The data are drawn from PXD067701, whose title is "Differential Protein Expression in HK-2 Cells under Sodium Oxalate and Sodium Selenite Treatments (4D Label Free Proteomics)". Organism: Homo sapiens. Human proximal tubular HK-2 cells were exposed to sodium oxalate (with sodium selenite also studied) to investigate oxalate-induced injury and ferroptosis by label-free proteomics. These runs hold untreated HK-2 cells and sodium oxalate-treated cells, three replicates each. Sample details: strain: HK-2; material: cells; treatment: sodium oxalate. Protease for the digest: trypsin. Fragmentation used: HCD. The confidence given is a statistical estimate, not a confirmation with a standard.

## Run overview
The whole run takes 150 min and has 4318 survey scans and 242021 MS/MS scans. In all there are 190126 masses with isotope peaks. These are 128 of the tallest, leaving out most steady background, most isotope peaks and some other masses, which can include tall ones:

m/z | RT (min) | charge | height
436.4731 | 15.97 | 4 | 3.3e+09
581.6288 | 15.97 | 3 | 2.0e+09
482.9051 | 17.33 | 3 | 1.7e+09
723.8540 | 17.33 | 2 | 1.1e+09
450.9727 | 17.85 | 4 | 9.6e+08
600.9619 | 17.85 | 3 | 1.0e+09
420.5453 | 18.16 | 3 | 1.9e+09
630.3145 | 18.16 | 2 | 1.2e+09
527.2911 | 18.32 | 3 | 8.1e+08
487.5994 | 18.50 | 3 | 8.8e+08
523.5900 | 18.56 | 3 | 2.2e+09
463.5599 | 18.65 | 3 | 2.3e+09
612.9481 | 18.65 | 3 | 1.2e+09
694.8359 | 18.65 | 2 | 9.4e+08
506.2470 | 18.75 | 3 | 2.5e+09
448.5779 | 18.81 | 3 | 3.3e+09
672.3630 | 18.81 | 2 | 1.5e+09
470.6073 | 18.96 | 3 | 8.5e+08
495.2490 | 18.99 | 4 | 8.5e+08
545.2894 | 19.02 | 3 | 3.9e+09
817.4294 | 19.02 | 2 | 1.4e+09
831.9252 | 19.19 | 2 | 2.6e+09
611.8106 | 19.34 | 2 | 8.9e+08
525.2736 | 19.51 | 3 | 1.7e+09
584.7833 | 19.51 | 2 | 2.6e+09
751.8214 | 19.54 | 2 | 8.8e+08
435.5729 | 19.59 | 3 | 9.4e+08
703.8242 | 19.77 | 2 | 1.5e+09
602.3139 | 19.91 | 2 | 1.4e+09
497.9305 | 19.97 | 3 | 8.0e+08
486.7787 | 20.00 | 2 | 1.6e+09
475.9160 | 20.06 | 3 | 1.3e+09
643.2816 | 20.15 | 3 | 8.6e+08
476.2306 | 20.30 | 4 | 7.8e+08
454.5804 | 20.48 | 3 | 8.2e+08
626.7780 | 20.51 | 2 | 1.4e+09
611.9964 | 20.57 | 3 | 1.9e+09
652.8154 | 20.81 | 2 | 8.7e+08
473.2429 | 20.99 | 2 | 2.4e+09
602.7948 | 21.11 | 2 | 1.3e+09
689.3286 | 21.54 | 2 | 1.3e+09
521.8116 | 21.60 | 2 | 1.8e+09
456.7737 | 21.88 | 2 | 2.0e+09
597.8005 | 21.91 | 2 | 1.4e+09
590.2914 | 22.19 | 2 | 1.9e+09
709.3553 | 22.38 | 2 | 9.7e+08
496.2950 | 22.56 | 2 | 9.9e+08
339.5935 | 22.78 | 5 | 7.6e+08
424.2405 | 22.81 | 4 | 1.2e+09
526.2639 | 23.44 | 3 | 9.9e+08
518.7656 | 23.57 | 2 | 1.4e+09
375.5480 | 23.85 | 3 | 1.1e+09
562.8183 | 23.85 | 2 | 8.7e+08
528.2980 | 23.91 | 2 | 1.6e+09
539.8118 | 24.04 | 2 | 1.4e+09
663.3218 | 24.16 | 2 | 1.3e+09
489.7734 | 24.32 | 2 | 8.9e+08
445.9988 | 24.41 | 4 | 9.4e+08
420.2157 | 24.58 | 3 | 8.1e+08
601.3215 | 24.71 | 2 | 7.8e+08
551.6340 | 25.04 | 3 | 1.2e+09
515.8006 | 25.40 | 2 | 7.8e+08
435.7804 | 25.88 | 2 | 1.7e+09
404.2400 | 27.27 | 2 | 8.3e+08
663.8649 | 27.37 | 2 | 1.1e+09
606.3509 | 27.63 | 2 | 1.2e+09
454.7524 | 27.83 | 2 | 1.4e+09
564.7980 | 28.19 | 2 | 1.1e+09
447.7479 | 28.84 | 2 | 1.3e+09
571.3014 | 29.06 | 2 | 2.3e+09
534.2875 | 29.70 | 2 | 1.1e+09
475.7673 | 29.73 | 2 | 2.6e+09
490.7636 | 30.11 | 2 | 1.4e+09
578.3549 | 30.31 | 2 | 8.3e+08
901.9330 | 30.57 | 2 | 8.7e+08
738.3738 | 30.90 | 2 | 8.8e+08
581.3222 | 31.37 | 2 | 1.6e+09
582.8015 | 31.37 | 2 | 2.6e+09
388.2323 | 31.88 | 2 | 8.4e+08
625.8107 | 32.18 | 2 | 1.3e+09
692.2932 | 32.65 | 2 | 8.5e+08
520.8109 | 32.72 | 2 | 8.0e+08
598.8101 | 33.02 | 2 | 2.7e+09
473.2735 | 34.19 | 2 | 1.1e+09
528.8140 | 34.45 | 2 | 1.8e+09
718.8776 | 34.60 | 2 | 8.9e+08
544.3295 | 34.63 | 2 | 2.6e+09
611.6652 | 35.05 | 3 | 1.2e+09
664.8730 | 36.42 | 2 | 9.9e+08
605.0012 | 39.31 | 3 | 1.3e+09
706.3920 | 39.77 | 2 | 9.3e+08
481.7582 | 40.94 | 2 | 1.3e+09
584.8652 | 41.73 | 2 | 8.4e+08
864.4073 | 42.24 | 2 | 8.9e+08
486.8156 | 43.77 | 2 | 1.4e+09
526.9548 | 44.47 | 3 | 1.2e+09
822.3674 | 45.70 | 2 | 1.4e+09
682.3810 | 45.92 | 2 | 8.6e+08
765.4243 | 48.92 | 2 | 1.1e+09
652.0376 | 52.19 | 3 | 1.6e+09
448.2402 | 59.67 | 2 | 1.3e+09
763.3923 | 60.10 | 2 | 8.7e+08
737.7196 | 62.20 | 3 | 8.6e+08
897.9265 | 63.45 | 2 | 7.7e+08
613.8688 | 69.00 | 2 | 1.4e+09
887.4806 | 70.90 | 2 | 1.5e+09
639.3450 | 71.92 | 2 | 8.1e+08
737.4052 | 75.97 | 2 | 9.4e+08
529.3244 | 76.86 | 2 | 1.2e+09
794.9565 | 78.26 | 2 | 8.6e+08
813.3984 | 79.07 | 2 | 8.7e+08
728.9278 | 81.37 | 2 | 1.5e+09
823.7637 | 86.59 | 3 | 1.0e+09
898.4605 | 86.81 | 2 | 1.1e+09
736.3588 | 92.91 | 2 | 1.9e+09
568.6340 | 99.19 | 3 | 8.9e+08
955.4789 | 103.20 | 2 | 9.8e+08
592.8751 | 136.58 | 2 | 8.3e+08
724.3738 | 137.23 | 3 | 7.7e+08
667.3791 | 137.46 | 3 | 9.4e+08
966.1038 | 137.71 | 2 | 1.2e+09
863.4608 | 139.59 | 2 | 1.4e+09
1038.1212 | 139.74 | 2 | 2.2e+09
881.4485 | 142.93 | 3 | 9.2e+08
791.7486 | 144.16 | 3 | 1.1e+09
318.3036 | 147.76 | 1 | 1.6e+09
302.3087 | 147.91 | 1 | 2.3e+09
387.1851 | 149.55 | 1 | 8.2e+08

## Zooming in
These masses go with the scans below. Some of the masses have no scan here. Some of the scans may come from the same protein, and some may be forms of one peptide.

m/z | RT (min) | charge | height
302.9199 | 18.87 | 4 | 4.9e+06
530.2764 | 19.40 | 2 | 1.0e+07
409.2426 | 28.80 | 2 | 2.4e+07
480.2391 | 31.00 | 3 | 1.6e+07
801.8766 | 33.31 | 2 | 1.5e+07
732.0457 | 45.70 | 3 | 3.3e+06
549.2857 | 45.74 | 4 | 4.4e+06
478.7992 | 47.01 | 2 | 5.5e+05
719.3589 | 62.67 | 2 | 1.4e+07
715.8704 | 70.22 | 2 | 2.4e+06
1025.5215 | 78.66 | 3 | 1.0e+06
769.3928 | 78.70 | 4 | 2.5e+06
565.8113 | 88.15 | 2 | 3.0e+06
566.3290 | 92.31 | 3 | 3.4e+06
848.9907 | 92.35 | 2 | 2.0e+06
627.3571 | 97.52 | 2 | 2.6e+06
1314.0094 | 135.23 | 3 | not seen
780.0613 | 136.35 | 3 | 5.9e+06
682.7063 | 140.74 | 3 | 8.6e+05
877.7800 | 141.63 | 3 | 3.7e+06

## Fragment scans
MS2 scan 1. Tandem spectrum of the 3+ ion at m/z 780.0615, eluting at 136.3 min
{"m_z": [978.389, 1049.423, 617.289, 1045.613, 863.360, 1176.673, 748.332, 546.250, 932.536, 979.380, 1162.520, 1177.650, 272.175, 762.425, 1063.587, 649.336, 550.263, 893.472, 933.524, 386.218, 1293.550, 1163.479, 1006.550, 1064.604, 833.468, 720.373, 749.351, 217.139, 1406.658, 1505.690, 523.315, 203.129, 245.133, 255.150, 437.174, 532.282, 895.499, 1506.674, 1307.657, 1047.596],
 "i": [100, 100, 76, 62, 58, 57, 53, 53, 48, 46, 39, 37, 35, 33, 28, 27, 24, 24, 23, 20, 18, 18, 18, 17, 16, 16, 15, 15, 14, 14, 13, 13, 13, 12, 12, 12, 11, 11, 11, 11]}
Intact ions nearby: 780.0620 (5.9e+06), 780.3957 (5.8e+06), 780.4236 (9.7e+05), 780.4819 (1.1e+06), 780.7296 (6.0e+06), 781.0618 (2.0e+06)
Assigned peaks: 272.175 [y2 +PR], 386.218 [y3 +N], 546.250 [y4 +C(cam)], 617.289 [y5 +A], 748.332 [y6 +M], 863.360 [y7 +D], 978.389 [y8 +D], 1049.423 [y9 +A], 1162.520 [y10 +L], 1293.550 [y11 +M], 1505.690 [y13 +VL], 720.373 [b7], 833.468 [b8 +I], 932.536 [b9 +V], 1045.613 [b10 +L], 523.315 [b10^2], 255.150 [y2-NH3], 217.139 [internal-LM-CO], 245.133 [internal-LM], 649.336 [internal-PDSHIV]
Peptide matches: {"LGIPDSHIVLMLADDMAC(cam)NPR": "almost certain, 99%"}
Protein: GPI-anchor transamidase (PIGK, Q92643)

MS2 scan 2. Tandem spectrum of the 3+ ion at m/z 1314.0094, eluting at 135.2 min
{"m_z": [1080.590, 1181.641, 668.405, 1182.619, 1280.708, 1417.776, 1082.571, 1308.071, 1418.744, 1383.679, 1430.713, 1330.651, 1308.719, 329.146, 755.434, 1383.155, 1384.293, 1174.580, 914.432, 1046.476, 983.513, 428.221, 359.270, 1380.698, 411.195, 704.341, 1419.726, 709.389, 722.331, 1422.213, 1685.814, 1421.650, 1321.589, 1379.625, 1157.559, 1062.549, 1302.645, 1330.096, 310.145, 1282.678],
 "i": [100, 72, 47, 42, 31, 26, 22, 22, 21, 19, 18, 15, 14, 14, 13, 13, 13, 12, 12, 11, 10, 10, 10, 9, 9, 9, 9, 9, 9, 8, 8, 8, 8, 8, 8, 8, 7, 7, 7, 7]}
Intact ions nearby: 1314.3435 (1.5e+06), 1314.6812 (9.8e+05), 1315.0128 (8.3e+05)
Assigned peaks: 359.270 [y3 +VLK], 668.405 [y6 +PPD], 755.434 [y7 +S], 983.513 [y9 +PM], 1080.590 [y10 +P], 1181.641 [y11 +T], 1280.708 [y12 +V], 1417.776 [y13 +H], 709.389 [y13^2], 329.146 [b3 +QEA], 428.221 [b4 +V], 704.341 [b6 +FE], 1046.476 [b9 +NLD], 1174.580 [b10 +K], 1062.549 [y10-H2O], 1182.619 [y21-NH3^2], 411.195 [b4-NH3], 914.432 [b8-NH3], 1157.559 [b10-NH3], 310.145 [internal-PPD]
Peptide matches: {"QEAVFENLDKPGETQVISYEMLHVTPPMSPPDVLK as its M+1 isotope": "more likely than not, 70%", "QEAVFENLDKPGETQ(deam)VISYEMLHVTPPMSPPDVLK": "less likely, 15%", "anything else": "less likely, 15%"}
The extra dalton could be deamidation or an isotope peak.
Protein: Sulfide:quinone oxidoreductase, mitochondrial (SQOR, Q9Y6N5), if the peptide is right

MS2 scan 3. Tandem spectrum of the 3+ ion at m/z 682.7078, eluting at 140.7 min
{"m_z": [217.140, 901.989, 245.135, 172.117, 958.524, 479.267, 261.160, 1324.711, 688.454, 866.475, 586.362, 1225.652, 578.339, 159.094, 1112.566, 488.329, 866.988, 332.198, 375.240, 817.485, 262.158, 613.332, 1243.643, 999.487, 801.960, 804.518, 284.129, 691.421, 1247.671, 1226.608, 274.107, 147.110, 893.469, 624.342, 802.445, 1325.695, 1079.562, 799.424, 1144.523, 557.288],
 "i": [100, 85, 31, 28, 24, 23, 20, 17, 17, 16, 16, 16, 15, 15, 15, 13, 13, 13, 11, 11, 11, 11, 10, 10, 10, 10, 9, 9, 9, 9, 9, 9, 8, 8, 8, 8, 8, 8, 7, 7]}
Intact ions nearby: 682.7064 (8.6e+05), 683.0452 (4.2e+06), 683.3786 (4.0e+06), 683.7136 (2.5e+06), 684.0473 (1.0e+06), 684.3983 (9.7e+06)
Assigned peaks: 262.158 [y2 +SR], 375.240 [y3 +L], 488.329 [y4 +L], 688.454 [y6 +SL], 817.485 [y7 +E], 1079.562 [y9 +DF], 1247.671 [y11 +PA], 624.342 [y11^2], 274.107 [b3 +TGD], 799.424 [b8]
Peptide matches: {"TGDVLLAEPADFESLLLSR": "highly likely, 90%"}
Protein: Probable ATP-dependent RNA helicase DDX20 (DDX20, Q9UHI6)

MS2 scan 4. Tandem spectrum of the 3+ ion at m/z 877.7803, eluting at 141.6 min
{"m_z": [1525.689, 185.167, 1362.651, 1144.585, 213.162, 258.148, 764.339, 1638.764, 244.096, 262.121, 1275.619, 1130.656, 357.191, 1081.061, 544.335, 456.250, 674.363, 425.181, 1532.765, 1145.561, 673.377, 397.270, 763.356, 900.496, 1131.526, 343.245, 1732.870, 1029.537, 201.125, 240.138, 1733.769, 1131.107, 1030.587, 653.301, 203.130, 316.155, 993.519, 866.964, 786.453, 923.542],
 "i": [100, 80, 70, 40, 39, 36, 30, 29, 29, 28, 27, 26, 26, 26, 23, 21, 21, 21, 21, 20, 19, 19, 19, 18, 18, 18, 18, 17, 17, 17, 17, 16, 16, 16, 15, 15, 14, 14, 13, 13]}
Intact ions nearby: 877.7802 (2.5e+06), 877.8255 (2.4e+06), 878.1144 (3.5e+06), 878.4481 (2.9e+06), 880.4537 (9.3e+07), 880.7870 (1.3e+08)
Assigned peaks: 544.335 [y4], 673.377 [y5 +E], 786.453 [y6 +L], 900.496 [y7 +N], 1029.537 [y8 +E], 1144.585 [y9 +D], 1275.619 [y10 +M], 1362.651 [y11 +S], 1525.689 [y12 +Y], 763.356 [y12^2], 1638.764 [y13 +I], 213.162 [b2 +IV], 456.250 [b4 +QD], 993.519 [b8], 185.167 [a2], 244.096 [internal-QD], 262.121 [internal-FN]
Peptide matches: {"IVQDIFNYIYSMDENLEFHIK": "almost certain, 99%"}
Protein: Kinesin-1 heavy chain (KIF5B, P33176)

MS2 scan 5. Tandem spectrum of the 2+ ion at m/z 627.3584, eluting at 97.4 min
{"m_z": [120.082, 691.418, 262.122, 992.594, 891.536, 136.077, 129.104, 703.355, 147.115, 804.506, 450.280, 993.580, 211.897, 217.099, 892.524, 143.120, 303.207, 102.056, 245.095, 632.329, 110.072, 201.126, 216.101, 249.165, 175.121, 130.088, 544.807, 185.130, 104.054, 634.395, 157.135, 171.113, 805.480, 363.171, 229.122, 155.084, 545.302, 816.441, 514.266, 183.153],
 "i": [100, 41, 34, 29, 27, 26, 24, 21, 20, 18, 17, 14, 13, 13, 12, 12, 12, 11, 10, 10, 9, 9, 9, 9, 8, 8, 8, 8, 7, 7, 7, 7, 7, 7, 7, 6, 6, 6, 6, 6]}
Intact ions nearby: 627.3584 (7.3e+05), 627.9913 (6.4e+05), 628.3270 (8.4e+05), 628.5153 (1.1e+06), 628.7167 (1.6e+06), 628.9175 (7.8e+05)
Assigned peaks: 147.115 [y1 +K], 303.207 [y3 +GV], 450.280 [y4 +F], 634.395 [y6 +AI], 691.418 [y7 +G], 804.506 [y8 +L], 891.536 [y9 +S], 992.594 [y10 +T], 262.122 [b2 +FN], 363.171 [b3 +T], 129.104 [y1-H2O], 130.088 [y1-NH3], 544.807 [y11-H2O^2], 545.302 [y11-NH3^2], 245.095 [b2-NH3], 143.120 [internal-LG-CO], 157.135 [internal-AI-CO], 171.113 [internal-LG], 185.130 [internal-AI], 201.126 [internal-SL], 216.101 [internal-NT], 120.082 [Imm-F]
Peptide matches: {"FNTSLGAIFGVK": "almost certain, 99%"}
Protein: Sulfide:quinone oxidoreductase, mitochondrial (SQOR, Q9Y6N5)

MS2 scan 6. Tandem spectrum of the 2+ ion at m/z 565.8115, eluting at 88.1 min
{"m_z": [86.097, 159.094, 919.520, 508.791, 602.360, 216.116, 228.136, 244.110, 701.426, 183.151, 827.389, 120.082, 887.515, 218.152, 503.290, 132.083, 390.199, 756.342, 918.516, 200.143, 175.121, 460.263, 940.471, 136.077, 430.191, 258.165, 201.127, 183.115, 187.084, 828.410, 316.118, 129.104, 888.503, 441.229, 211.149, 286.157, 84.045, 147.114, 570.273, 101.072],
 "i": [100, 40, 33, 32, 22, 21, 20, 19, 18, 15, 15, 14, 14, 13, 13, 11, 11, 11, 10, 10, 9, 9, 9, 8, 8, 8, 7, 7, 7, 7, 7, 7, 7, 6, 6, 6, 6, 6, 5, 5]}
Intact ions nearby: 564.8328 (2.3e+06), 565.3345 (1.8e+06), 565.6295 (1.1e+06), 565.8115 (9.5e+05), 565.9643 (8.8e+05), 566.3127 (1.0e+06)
Assigned peaks: 147.114 [y1 +K], 218.152 [y2 +A], 390.199 [y4 +GD], 503.290 [y5 +I], 602.360 [y6 +V], 701.426 [y7 +V], 887.515 [y8 +W], 244.110 [b2 +GW], 430.191 [b3 +W], 129.104 [y1-H2O], 200.143 [y2-H2O], 201.127 [y2-NH3], 216.116 [a2], 258.165 [internal-WV-CO], 286.157 [internal-WV], 86.097 [Imm-L/I], 159.094 [Imm-W]
Peptide matches: {"GWWVVIGDAK": "almost certain, 99%"}
Protein: U5 small nuclear ribonucleoprotein 200 kDa helicase (SNRNP200, O75643)

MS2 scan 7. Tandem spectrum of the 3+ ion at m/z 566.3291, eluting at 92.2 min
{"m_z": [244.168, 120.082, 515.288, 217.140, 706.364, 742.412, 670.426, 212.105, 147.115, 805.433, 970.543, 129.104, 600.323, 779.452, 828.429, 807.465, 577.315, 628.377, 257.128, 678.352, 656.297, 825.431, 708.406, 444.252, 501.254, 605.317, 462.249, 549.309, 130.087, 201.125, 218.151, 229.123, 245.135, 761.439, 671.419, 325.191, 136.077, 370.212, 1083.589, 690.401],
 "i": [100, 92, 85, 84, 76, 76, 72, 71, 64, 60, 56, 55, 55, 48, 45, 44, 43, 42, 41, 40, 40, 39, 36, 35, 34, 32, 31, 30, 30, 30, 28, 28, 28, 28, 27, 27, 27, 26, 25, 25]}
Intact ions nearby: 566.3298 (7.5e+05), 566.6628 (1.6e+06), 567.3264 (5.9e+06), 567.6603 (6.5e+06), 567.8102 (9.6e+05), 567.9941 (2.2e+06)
Assigned peaks: 147.115 [y1 +K], 605.317 [y5], 706.364 [y6 +T], 805.433 [y7 +V], 708.406 [b7], 779.452 [b8 +A], 129.104 [y1-H2O], 130.087 [y1-NH3], 501.254 [y4-NH3], 742.412 [y14-NH3^2], 690.401 [b7-H2O], 761.439 [b8-H2O]
Peptide matches: {"VPLAQAQALVTSELEK": "highly likely, 90%"}
Protein: Protein FAM136A (FAM136A, Q96C01)

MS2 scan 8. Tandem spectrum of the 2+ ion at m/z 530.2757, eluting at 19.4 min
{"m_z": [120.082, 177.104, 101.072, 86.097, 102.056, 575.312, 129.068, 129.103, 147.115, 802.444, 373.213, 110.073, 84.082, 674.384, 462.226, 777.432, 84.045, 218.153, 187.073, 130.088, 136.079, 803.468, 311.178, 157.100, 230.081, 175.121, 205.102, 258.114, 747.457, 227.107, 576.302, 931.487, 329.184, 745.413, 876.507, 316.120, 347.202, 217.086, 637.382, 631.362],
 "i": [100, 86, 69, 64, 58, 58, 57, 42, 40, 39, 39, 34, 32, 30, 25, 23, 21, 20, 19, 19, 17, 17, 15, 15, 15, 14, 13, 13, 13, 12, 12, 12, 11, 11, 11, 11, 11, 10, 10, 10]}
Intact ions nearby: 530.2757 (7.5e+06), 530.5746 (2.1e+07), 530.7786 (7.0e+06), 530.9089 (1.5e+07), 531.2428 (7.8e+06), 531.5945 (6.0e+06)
Assigned peaks: 147.115 [y1 +K], 218.153 [y2 +A], 347.202 [y3 +E], 462.226 [y4 +D], 575.312 [y5 +L], 674.384 [y6 +V], 745.413 [y7 +A], 373.213 [y7^2], 802.444 [y8 +G], 931.487 [y9 +E], 129.068 [b2 +GA], 258.114 [b3 +E], 129.103 [y1-H2O], 130.088 [y1-NH3], 329.184 [y3-H2O], 101.072 [a2], 187.073 [internal-EG], 316.120 [internal-DEA], 84.045 [Imm-E-H2O], 84.082 [Imm-K-NH3], 86.097 [Imm-L/I], 102.056 [Imm-E]
Peptide matches: {"GAEGAVLDEAK": "almost certain, 99%"}
Protein: Kinesin-1 heavy chain (KIF5B, P33176) (or a close relative)

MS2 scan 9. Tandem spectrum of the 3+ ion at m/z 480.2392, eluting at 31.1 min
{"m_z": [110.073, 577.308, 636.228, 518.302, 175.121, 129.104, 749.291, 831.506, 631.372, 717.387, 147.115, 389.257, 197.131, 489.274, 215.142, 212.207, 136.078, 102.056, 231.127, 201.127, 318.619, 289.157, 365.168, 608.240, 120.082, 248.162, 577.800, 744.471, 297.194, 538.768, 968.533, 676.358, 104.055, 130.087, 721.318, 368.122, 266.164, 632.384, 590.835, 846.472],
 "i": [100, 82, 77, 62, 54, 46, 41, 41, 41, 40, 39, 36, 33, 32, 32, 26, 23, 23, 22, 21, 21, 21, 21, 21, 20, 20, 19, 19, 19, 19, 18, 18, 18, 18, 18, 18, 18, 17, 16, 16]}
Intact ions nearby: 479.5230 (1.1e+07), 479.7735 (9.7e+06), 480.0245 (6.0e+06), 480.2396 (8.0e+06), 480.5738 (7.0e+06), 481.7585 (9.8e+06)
Assigned peaks: 147.115 [y1 +K], 248.162 [y2 +T], 577.308 [y5 +PTM], 289.157 [y5^2], 368.122 [b3 +DDH], 636.228 [b5 +MH], 318.619 [b5^2], 749.291 [b6 +L], 129.104 [y1-H2O], 130.087 [y1-NH3], 721.318 [a6], 104.055 [Imm-M], 110.073 [Imm-H]
Peptide matches: {"DDHMHLIPTMTK": "almost certain, 99%"}
Protein: Protein FAM136A (FAM136A, Q96C01)

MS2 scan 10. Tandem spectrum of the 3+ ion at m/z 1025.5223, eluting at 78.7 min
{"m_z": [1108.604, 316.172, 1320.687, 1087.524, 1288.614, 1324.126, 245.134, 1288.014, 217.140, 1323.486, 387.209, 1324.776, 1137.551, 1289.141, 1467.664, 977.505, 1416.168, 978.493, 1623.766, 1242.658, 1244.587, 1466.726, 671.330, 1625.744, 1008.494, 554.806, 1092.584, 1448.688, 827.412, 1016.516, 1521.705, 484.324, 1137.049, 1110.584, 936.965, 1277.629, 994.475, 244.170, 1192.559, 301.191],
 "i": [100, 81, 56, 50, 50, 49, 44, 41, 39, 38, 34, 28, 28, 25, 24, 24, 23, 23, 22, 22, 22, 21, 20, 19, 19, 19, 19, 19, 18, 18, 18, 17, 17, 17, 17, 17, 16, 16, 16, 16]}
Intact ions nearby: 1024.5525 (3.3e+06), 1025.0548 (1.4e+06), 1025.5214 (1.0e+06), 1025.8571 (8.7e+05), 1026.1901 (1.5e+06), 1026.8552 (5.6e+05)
Assigned peaks: 671.330 [y5], 827.412 [y7 +GV], 1108.604 [y10 +PAI], 554.806 [y10^2], 1320.687 [y12 +PD], 936.965 [y17^2], 994.475 [y18^2 +D], 1137.049 [y21^2 +VGE], 1244.587 [y23^2 +SQ], 245.134 [b2 +IM], 316.172 [b3 +A], 1087.524 [b11], 1192.559 [y22-NH3^2], 217.140 [a2], 1137.551 [y21^2+i]
Peptide matches: {"IMALASSQVGEDSLSHQPDPAIGVHLMDR": "highly likely, 90%"}
Protein: GPI-anchor transamidase (PIGK, Q92643)

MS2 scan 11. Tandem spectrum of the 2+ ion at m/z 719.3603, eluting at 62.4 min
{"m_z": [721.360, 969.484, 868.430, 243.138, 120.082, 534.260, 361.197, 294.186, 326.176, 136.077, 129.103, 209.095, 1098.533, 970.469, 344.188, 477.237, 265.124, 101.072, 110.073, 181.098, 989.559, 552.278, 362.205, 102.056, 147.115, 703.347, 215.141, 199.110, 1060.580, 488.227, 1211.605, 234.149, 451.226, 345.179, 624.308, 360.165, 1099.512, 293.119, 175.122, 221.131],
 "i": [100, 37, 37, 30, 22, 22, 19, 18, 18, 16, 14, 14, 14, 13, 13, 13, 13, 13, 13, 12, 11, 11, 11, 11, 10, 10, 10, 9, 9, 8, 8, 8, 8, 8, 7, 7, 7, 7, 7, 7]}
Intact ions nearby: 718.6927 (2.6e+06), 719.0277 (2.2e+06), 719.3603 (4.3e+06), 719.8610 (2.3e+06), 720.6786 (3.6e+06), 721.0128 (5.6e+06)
Assigned peaks: 147.115 [y1 +K], 234.149 [y2 +S], 362.205 [y3 +Q], 477.237 [y4 +D], 624.308 [y5 +F], 721.360 [y6 +P], 868.430 [y7 +F], 969.484 [y8 +T], 1098.533 [y9 +E], 1211.605 [y10 +L], 129.103 [y1-H2O], 345.179 [y3-NH3], 703.347 [y6-H2O], 209.095 [b2-H2O], 451.226 [b4-H2O], 552.278 [b5-H2O], 102.056 [a1], 199.110 [a2], 215.141 [internal-LE-CO], 243.138 [internal-LE], 326.176 [internal-LET-H2O], 344.188 [internal-LET], 101.072 [Imm-Q], 120.082 [Imm-F]
Peptide matches: {"EPLETFPFDQSK": "almost certain, 99%"}
Protein: Sulfide:quinone oxidoreductase, mitochondrial (SQOR, Q9Y6N5)

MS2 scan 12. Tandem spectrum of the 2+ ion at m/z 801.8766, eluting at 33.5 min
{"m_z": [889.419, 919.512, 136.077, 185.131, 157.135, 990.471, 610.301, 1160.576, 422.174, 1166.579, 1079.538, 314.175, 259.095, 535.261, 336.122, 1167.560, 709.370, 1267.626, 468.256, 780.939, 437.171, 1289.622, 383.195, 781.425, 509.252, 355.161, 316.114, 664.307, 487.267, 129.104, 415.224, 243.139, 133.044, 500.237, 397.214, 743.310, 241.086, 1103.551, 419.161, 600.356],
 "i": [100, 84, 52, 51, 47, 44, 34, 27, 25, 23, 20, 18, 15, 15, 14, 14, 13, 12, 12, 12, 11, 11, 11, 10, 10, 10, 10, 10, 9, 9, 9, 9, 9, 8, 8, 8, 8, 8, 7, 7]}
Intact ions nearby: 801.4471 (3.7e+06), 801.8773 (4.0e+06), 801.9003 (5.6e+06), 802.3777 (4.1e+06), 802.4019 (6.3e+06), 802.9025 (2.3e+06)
Assigned peaks: 509.252 [y4], 610.301 [y5 +T], 709.370 [y6 +V], 919.512 [y8 +PL], 1079.538 [y9 +C(cam)], 1166.579 [y10 +S], 1267.626 [y11 +T], 336.122 [b3 +DGY], 437.171 [b4 +T], 419.161 [b4-H2O], 133.044 [Imm-C(cam)], 136.077 [Imm-Y]
Peptide matches: {"DGYTSC(cam)PLVTGYNR": "almost certain, 99%"}
Protein: Sulfide:quinone oxidoreductase, mitochondrial (SQOR, Q9Y6N5)

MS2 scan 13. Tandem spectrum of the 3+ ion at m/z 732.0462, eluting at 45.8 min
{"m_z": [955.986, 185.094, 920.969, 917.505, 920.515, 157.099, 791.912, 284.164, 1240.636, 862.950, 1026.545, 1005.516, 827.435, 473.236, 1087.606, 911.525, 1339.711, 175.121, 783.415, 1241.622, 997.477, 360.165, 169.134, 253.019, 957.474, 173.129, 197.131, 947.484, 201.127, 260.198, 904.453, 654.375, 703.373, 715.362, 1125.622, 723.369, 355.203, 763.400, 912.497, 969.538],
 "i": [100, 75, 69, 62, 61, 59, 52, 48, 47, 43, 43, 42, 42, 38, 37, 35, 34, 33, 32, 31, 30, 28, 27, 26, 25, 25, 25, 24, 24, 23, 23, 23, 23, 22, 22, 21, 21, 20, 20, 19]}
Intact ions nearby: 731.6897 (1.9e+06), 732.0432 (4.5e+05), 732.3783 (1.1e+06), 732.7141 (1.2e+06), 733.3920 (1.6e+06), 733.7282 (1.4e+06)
Assigned peaks: 175.121 [y1 +R], 654.375 [y5], 783.415 [y6 +E], 911.525 [y7 +K], 1026.545 [y8 +D], 1125.622 [y9 +V], 1240.636 [y10 +D], 1339.711 [y11 +V], 763.400 [y12^2 +W], 791.912 [y13^2 +G], 827.435 [y14^2 +A], 862.950 [y15^2 +A], 955.986 [y17^2 +AD], 1005.516 [y18^2 +V], 185.094 [b2 +SP], 284.164 [b3 +V], 355.203 [b4 +A], 157.099 [a2], 169.134 [internal-PV-CO], 197.131 [internal-PV]
Peptide matches: {"SPVADAAGWVDVDKETLQHR": "almost certain, 99%"}
Protein: Sulfide:quinone oxidoreductase, mitochondrial (SQOR, Q9Y6N5)

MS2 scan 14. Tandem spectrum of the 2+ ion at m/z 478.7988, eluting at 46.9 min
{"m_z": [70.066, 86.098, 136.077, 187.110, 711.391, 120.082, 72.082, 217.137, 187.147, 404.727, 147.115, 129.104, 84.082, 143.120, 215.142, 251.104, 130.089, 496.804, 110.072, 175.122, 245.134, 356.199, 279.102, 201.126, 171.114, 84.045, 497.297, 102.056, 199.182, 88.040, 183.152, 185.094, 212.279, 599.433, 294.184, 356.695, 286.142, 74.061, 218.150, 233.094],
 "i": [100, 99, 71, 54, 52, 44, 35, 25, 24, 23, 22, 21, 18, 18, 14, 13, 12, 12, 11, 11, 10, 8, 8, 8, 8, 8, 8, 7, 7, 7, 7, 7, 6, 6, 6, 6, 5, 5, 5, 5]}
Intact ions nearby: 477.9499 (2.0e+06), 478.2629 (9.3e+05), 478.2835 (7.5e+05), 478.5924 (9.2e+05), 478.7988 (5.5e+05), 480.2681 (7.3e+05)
Assigned peaks: 147.115 [y1 +K], 218.150 [y2 +A], 171.114 [b2 +GL], 286.142 [b3 +D], 129.104 [y1-H2O], 130.089 [y1-NH3], 201.126 [y2-NH3], 143.120 [a2], 72.082 [Imm-V], 84.045 [Imm-Q-NH3], 84.082 [Imm-K-NH3], 86.098 [Imm-L/I], 88.040 [Imm-D]
Peptide matches: {"GLDLIVQAK": "less likely, 30%", "anything else": "more likely than not, 70%"}
Protein: Probable ATP-dependent RNA helicase DDX20 (DDX20, Q9UHI6), if the peptide is right

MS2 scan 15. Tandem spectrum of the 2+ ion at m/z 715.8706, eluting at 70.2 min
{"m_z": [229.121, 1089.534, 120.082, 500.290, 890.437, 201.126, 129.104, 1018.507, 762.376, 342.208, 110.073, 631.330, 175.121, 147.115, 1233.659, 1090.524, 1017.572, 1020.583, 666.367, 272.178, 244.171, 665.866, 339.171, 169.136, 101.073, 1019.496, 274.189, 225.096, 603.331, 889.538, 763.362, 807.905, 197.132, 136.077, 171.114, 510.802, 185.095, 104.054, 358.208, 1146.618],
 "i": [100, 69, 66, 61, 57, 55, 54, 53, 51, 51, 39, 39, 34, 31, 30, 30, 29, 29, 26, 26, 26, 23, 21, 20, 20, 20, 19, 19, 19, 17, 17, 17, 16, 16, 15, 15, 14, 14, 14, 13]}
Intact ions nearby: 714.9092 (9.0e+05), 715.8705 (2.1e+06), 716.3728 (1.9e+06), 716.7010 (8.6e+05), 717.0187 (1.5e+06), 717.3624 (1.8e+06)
Assigned peaks: 175.121 [y1 +R], 274.189 [y2 +V], 500.290 [y4 +PE], 631.330 [y5 +M], 762.376 [y6 +M], 890.437 [y7 +Q], 1089.534 [y9 +AQ], 229.121 [b2 +DL], 342.208 [b3 +I], 201.126 [a2], 101.073 [Imm-Q], 104.054 [Imm-M]
Peptide matches: {"DLIAQQMMPEVR": "almost certain, 99%"}
Protein: V-type proton ATPase subunit E 1 (ATP6V1E1, P36543)

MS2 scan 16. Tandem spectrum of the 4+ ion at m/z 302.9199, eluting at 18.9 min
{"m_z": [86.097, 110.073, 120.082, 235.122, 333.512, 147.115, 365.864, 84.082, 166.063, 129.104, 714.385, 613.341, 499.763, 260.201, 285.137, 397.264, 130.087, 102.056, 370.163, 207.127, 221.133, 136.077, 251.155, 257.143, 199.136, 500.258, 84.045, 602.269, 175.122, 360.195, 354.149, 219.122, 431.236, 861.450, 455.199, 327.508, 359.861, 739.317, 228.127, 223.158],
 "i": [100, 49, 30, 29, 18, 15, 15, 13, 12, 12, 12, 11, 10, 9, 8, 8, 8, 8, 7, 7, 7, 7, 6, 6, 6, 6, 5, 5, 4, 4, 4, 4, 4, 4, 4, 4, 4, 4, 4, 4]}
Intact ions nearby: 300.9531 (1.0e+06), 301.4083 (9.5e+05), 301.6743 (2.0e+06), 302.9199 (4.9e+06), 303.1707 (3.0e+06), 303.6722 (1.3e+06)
Assigned peaks: 147.115 [y1 +K], 260.201 [y2 +I], 397.264 [y3 +H], 199.136 [y3^2], 613.341 [y5 +SE], 714.385 [y6 +T], 861.450 [y7 +F], 431.236 [y7^2], 499.763 [y8^2 +H], 333.512 [y8^3], 365.864 [y9^3 +P], 129.104 [y1-H2O], 130.087 [y1-NH3], 207.127 [internal-PH-CO], 223.158 [internal-HI-CO], 235.122 [internal-PH], 251.155 [internal-HI], 257.143 [internal-HF-CO], 285.137 [internal-HF], 354.149 [internal-SEH], 84.045 [Imm-E-H2O], 84.082 [Imm-K-NH3], 86.097 [Imm-L/I], 102.056 [Imm-E], 110.073 [Imm-H], 120.082 [Imm-F]
Peptide matches: {"LPHFTSEHIK": "almost certain, 99%"}
Protein: U5 small nuclear ribonucleoprotein 200 kDa helicase (SNRNP200, O75643)

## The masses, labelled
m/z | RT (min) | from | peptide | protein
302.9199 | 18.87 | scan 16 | LPHFTSEHIK | SNRNP200
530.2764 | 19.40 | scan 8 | GAEGAVLDEAK | KIF5B (or a close relative)
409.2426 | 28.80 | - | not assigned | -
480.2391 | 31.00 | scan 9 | DDHMHLIPTMTK | FAM136A
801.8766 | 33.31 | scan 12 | DGYTSC(cam)PLVTGYNR | SQOR
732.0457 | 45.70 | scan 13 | SPVADAAGWVDVDKETLQHR | SQOR
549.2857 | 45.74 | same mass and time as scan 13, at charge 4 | SPVADAAGWVDVDKETLQHR | SQOR
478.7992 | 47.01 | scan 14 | GLDLIVQAK (only a guess) | DDX20, if the peptide is right
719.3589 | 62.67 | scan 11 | EPLETFPFDQSK | SQOR
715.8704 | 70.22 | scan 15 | DLIAQQMMPEVR | ATP6V1E1
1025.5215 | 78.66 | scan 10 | IMALASSQVGEDSLSHQPDPAIGVHLMDR | PIGK
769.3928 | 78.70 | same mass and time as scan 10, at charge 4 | IMALASSQVGEDSLSHQPDPAIGVHLMDR | PIGK
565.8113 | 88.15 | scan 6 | GWWVVIGDAK | SNRNP200
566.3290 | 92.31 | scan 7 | VPLAQAQALVTSELEK | FAM136A
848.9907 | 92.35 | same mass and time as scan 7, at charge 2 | VPLAQAQALVTSELEK | FAM136A
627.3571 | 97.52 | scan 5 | FNTSLGAIFGVK | SQOR
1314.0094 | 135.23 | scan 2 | QEAVFENLDKPGETQVISYEMLHVTPPMSPPDVLK as its M+1 isotope (uncertain) | SQOR, if the peptide is right
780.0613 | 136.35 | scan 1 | LGIPDSHIVLMLADDMAC(cam)NPR | PIGK
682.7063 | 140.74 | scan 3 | TGDVLLAEPADFESLLLSR | DDX20
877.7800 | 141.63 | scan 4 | IVQDIFNYIYSMDENLEFHIK | KIF5B

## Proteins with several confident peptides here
- Scans 1 and 10: 2 peptides of GPI-anchor transamidase (PIGK, Q92643). These scans cover residues 75-95 and 220-248 of its 395 residues.
- Scans 4 and 8: 2 peptides of Kinesin-1 heavy chain (KIF5B, P33176). These scans cover residues 111-131 and 242-252 of its 963 residues. 1 of the peptides could also come from a close relative.
- Scans 5, 11, 12 and 13: 4 peptides of Sulfide:quinone oxidoreductase, mitochondrial (SQOR, Q9Y6N5). These scans cover residues 229-240, 307-326, 374-387 and 398-409 of its 450 residues. Scan 2 may belong here too.
- Scans 6 and 16: 2 peptides of U5 small nuclear ribonucleoprotein 200 kDa helicase (SNRNP200, O75643). These scans cover residues 1963-1972 and 2063-2072 of its 2136 residues.
- Scans 7 and 9: 2 peptides of Protein FAM136A (FAM136A, Q96C01). These scans cover residues 59-74 and 116-127 of its 138 residues.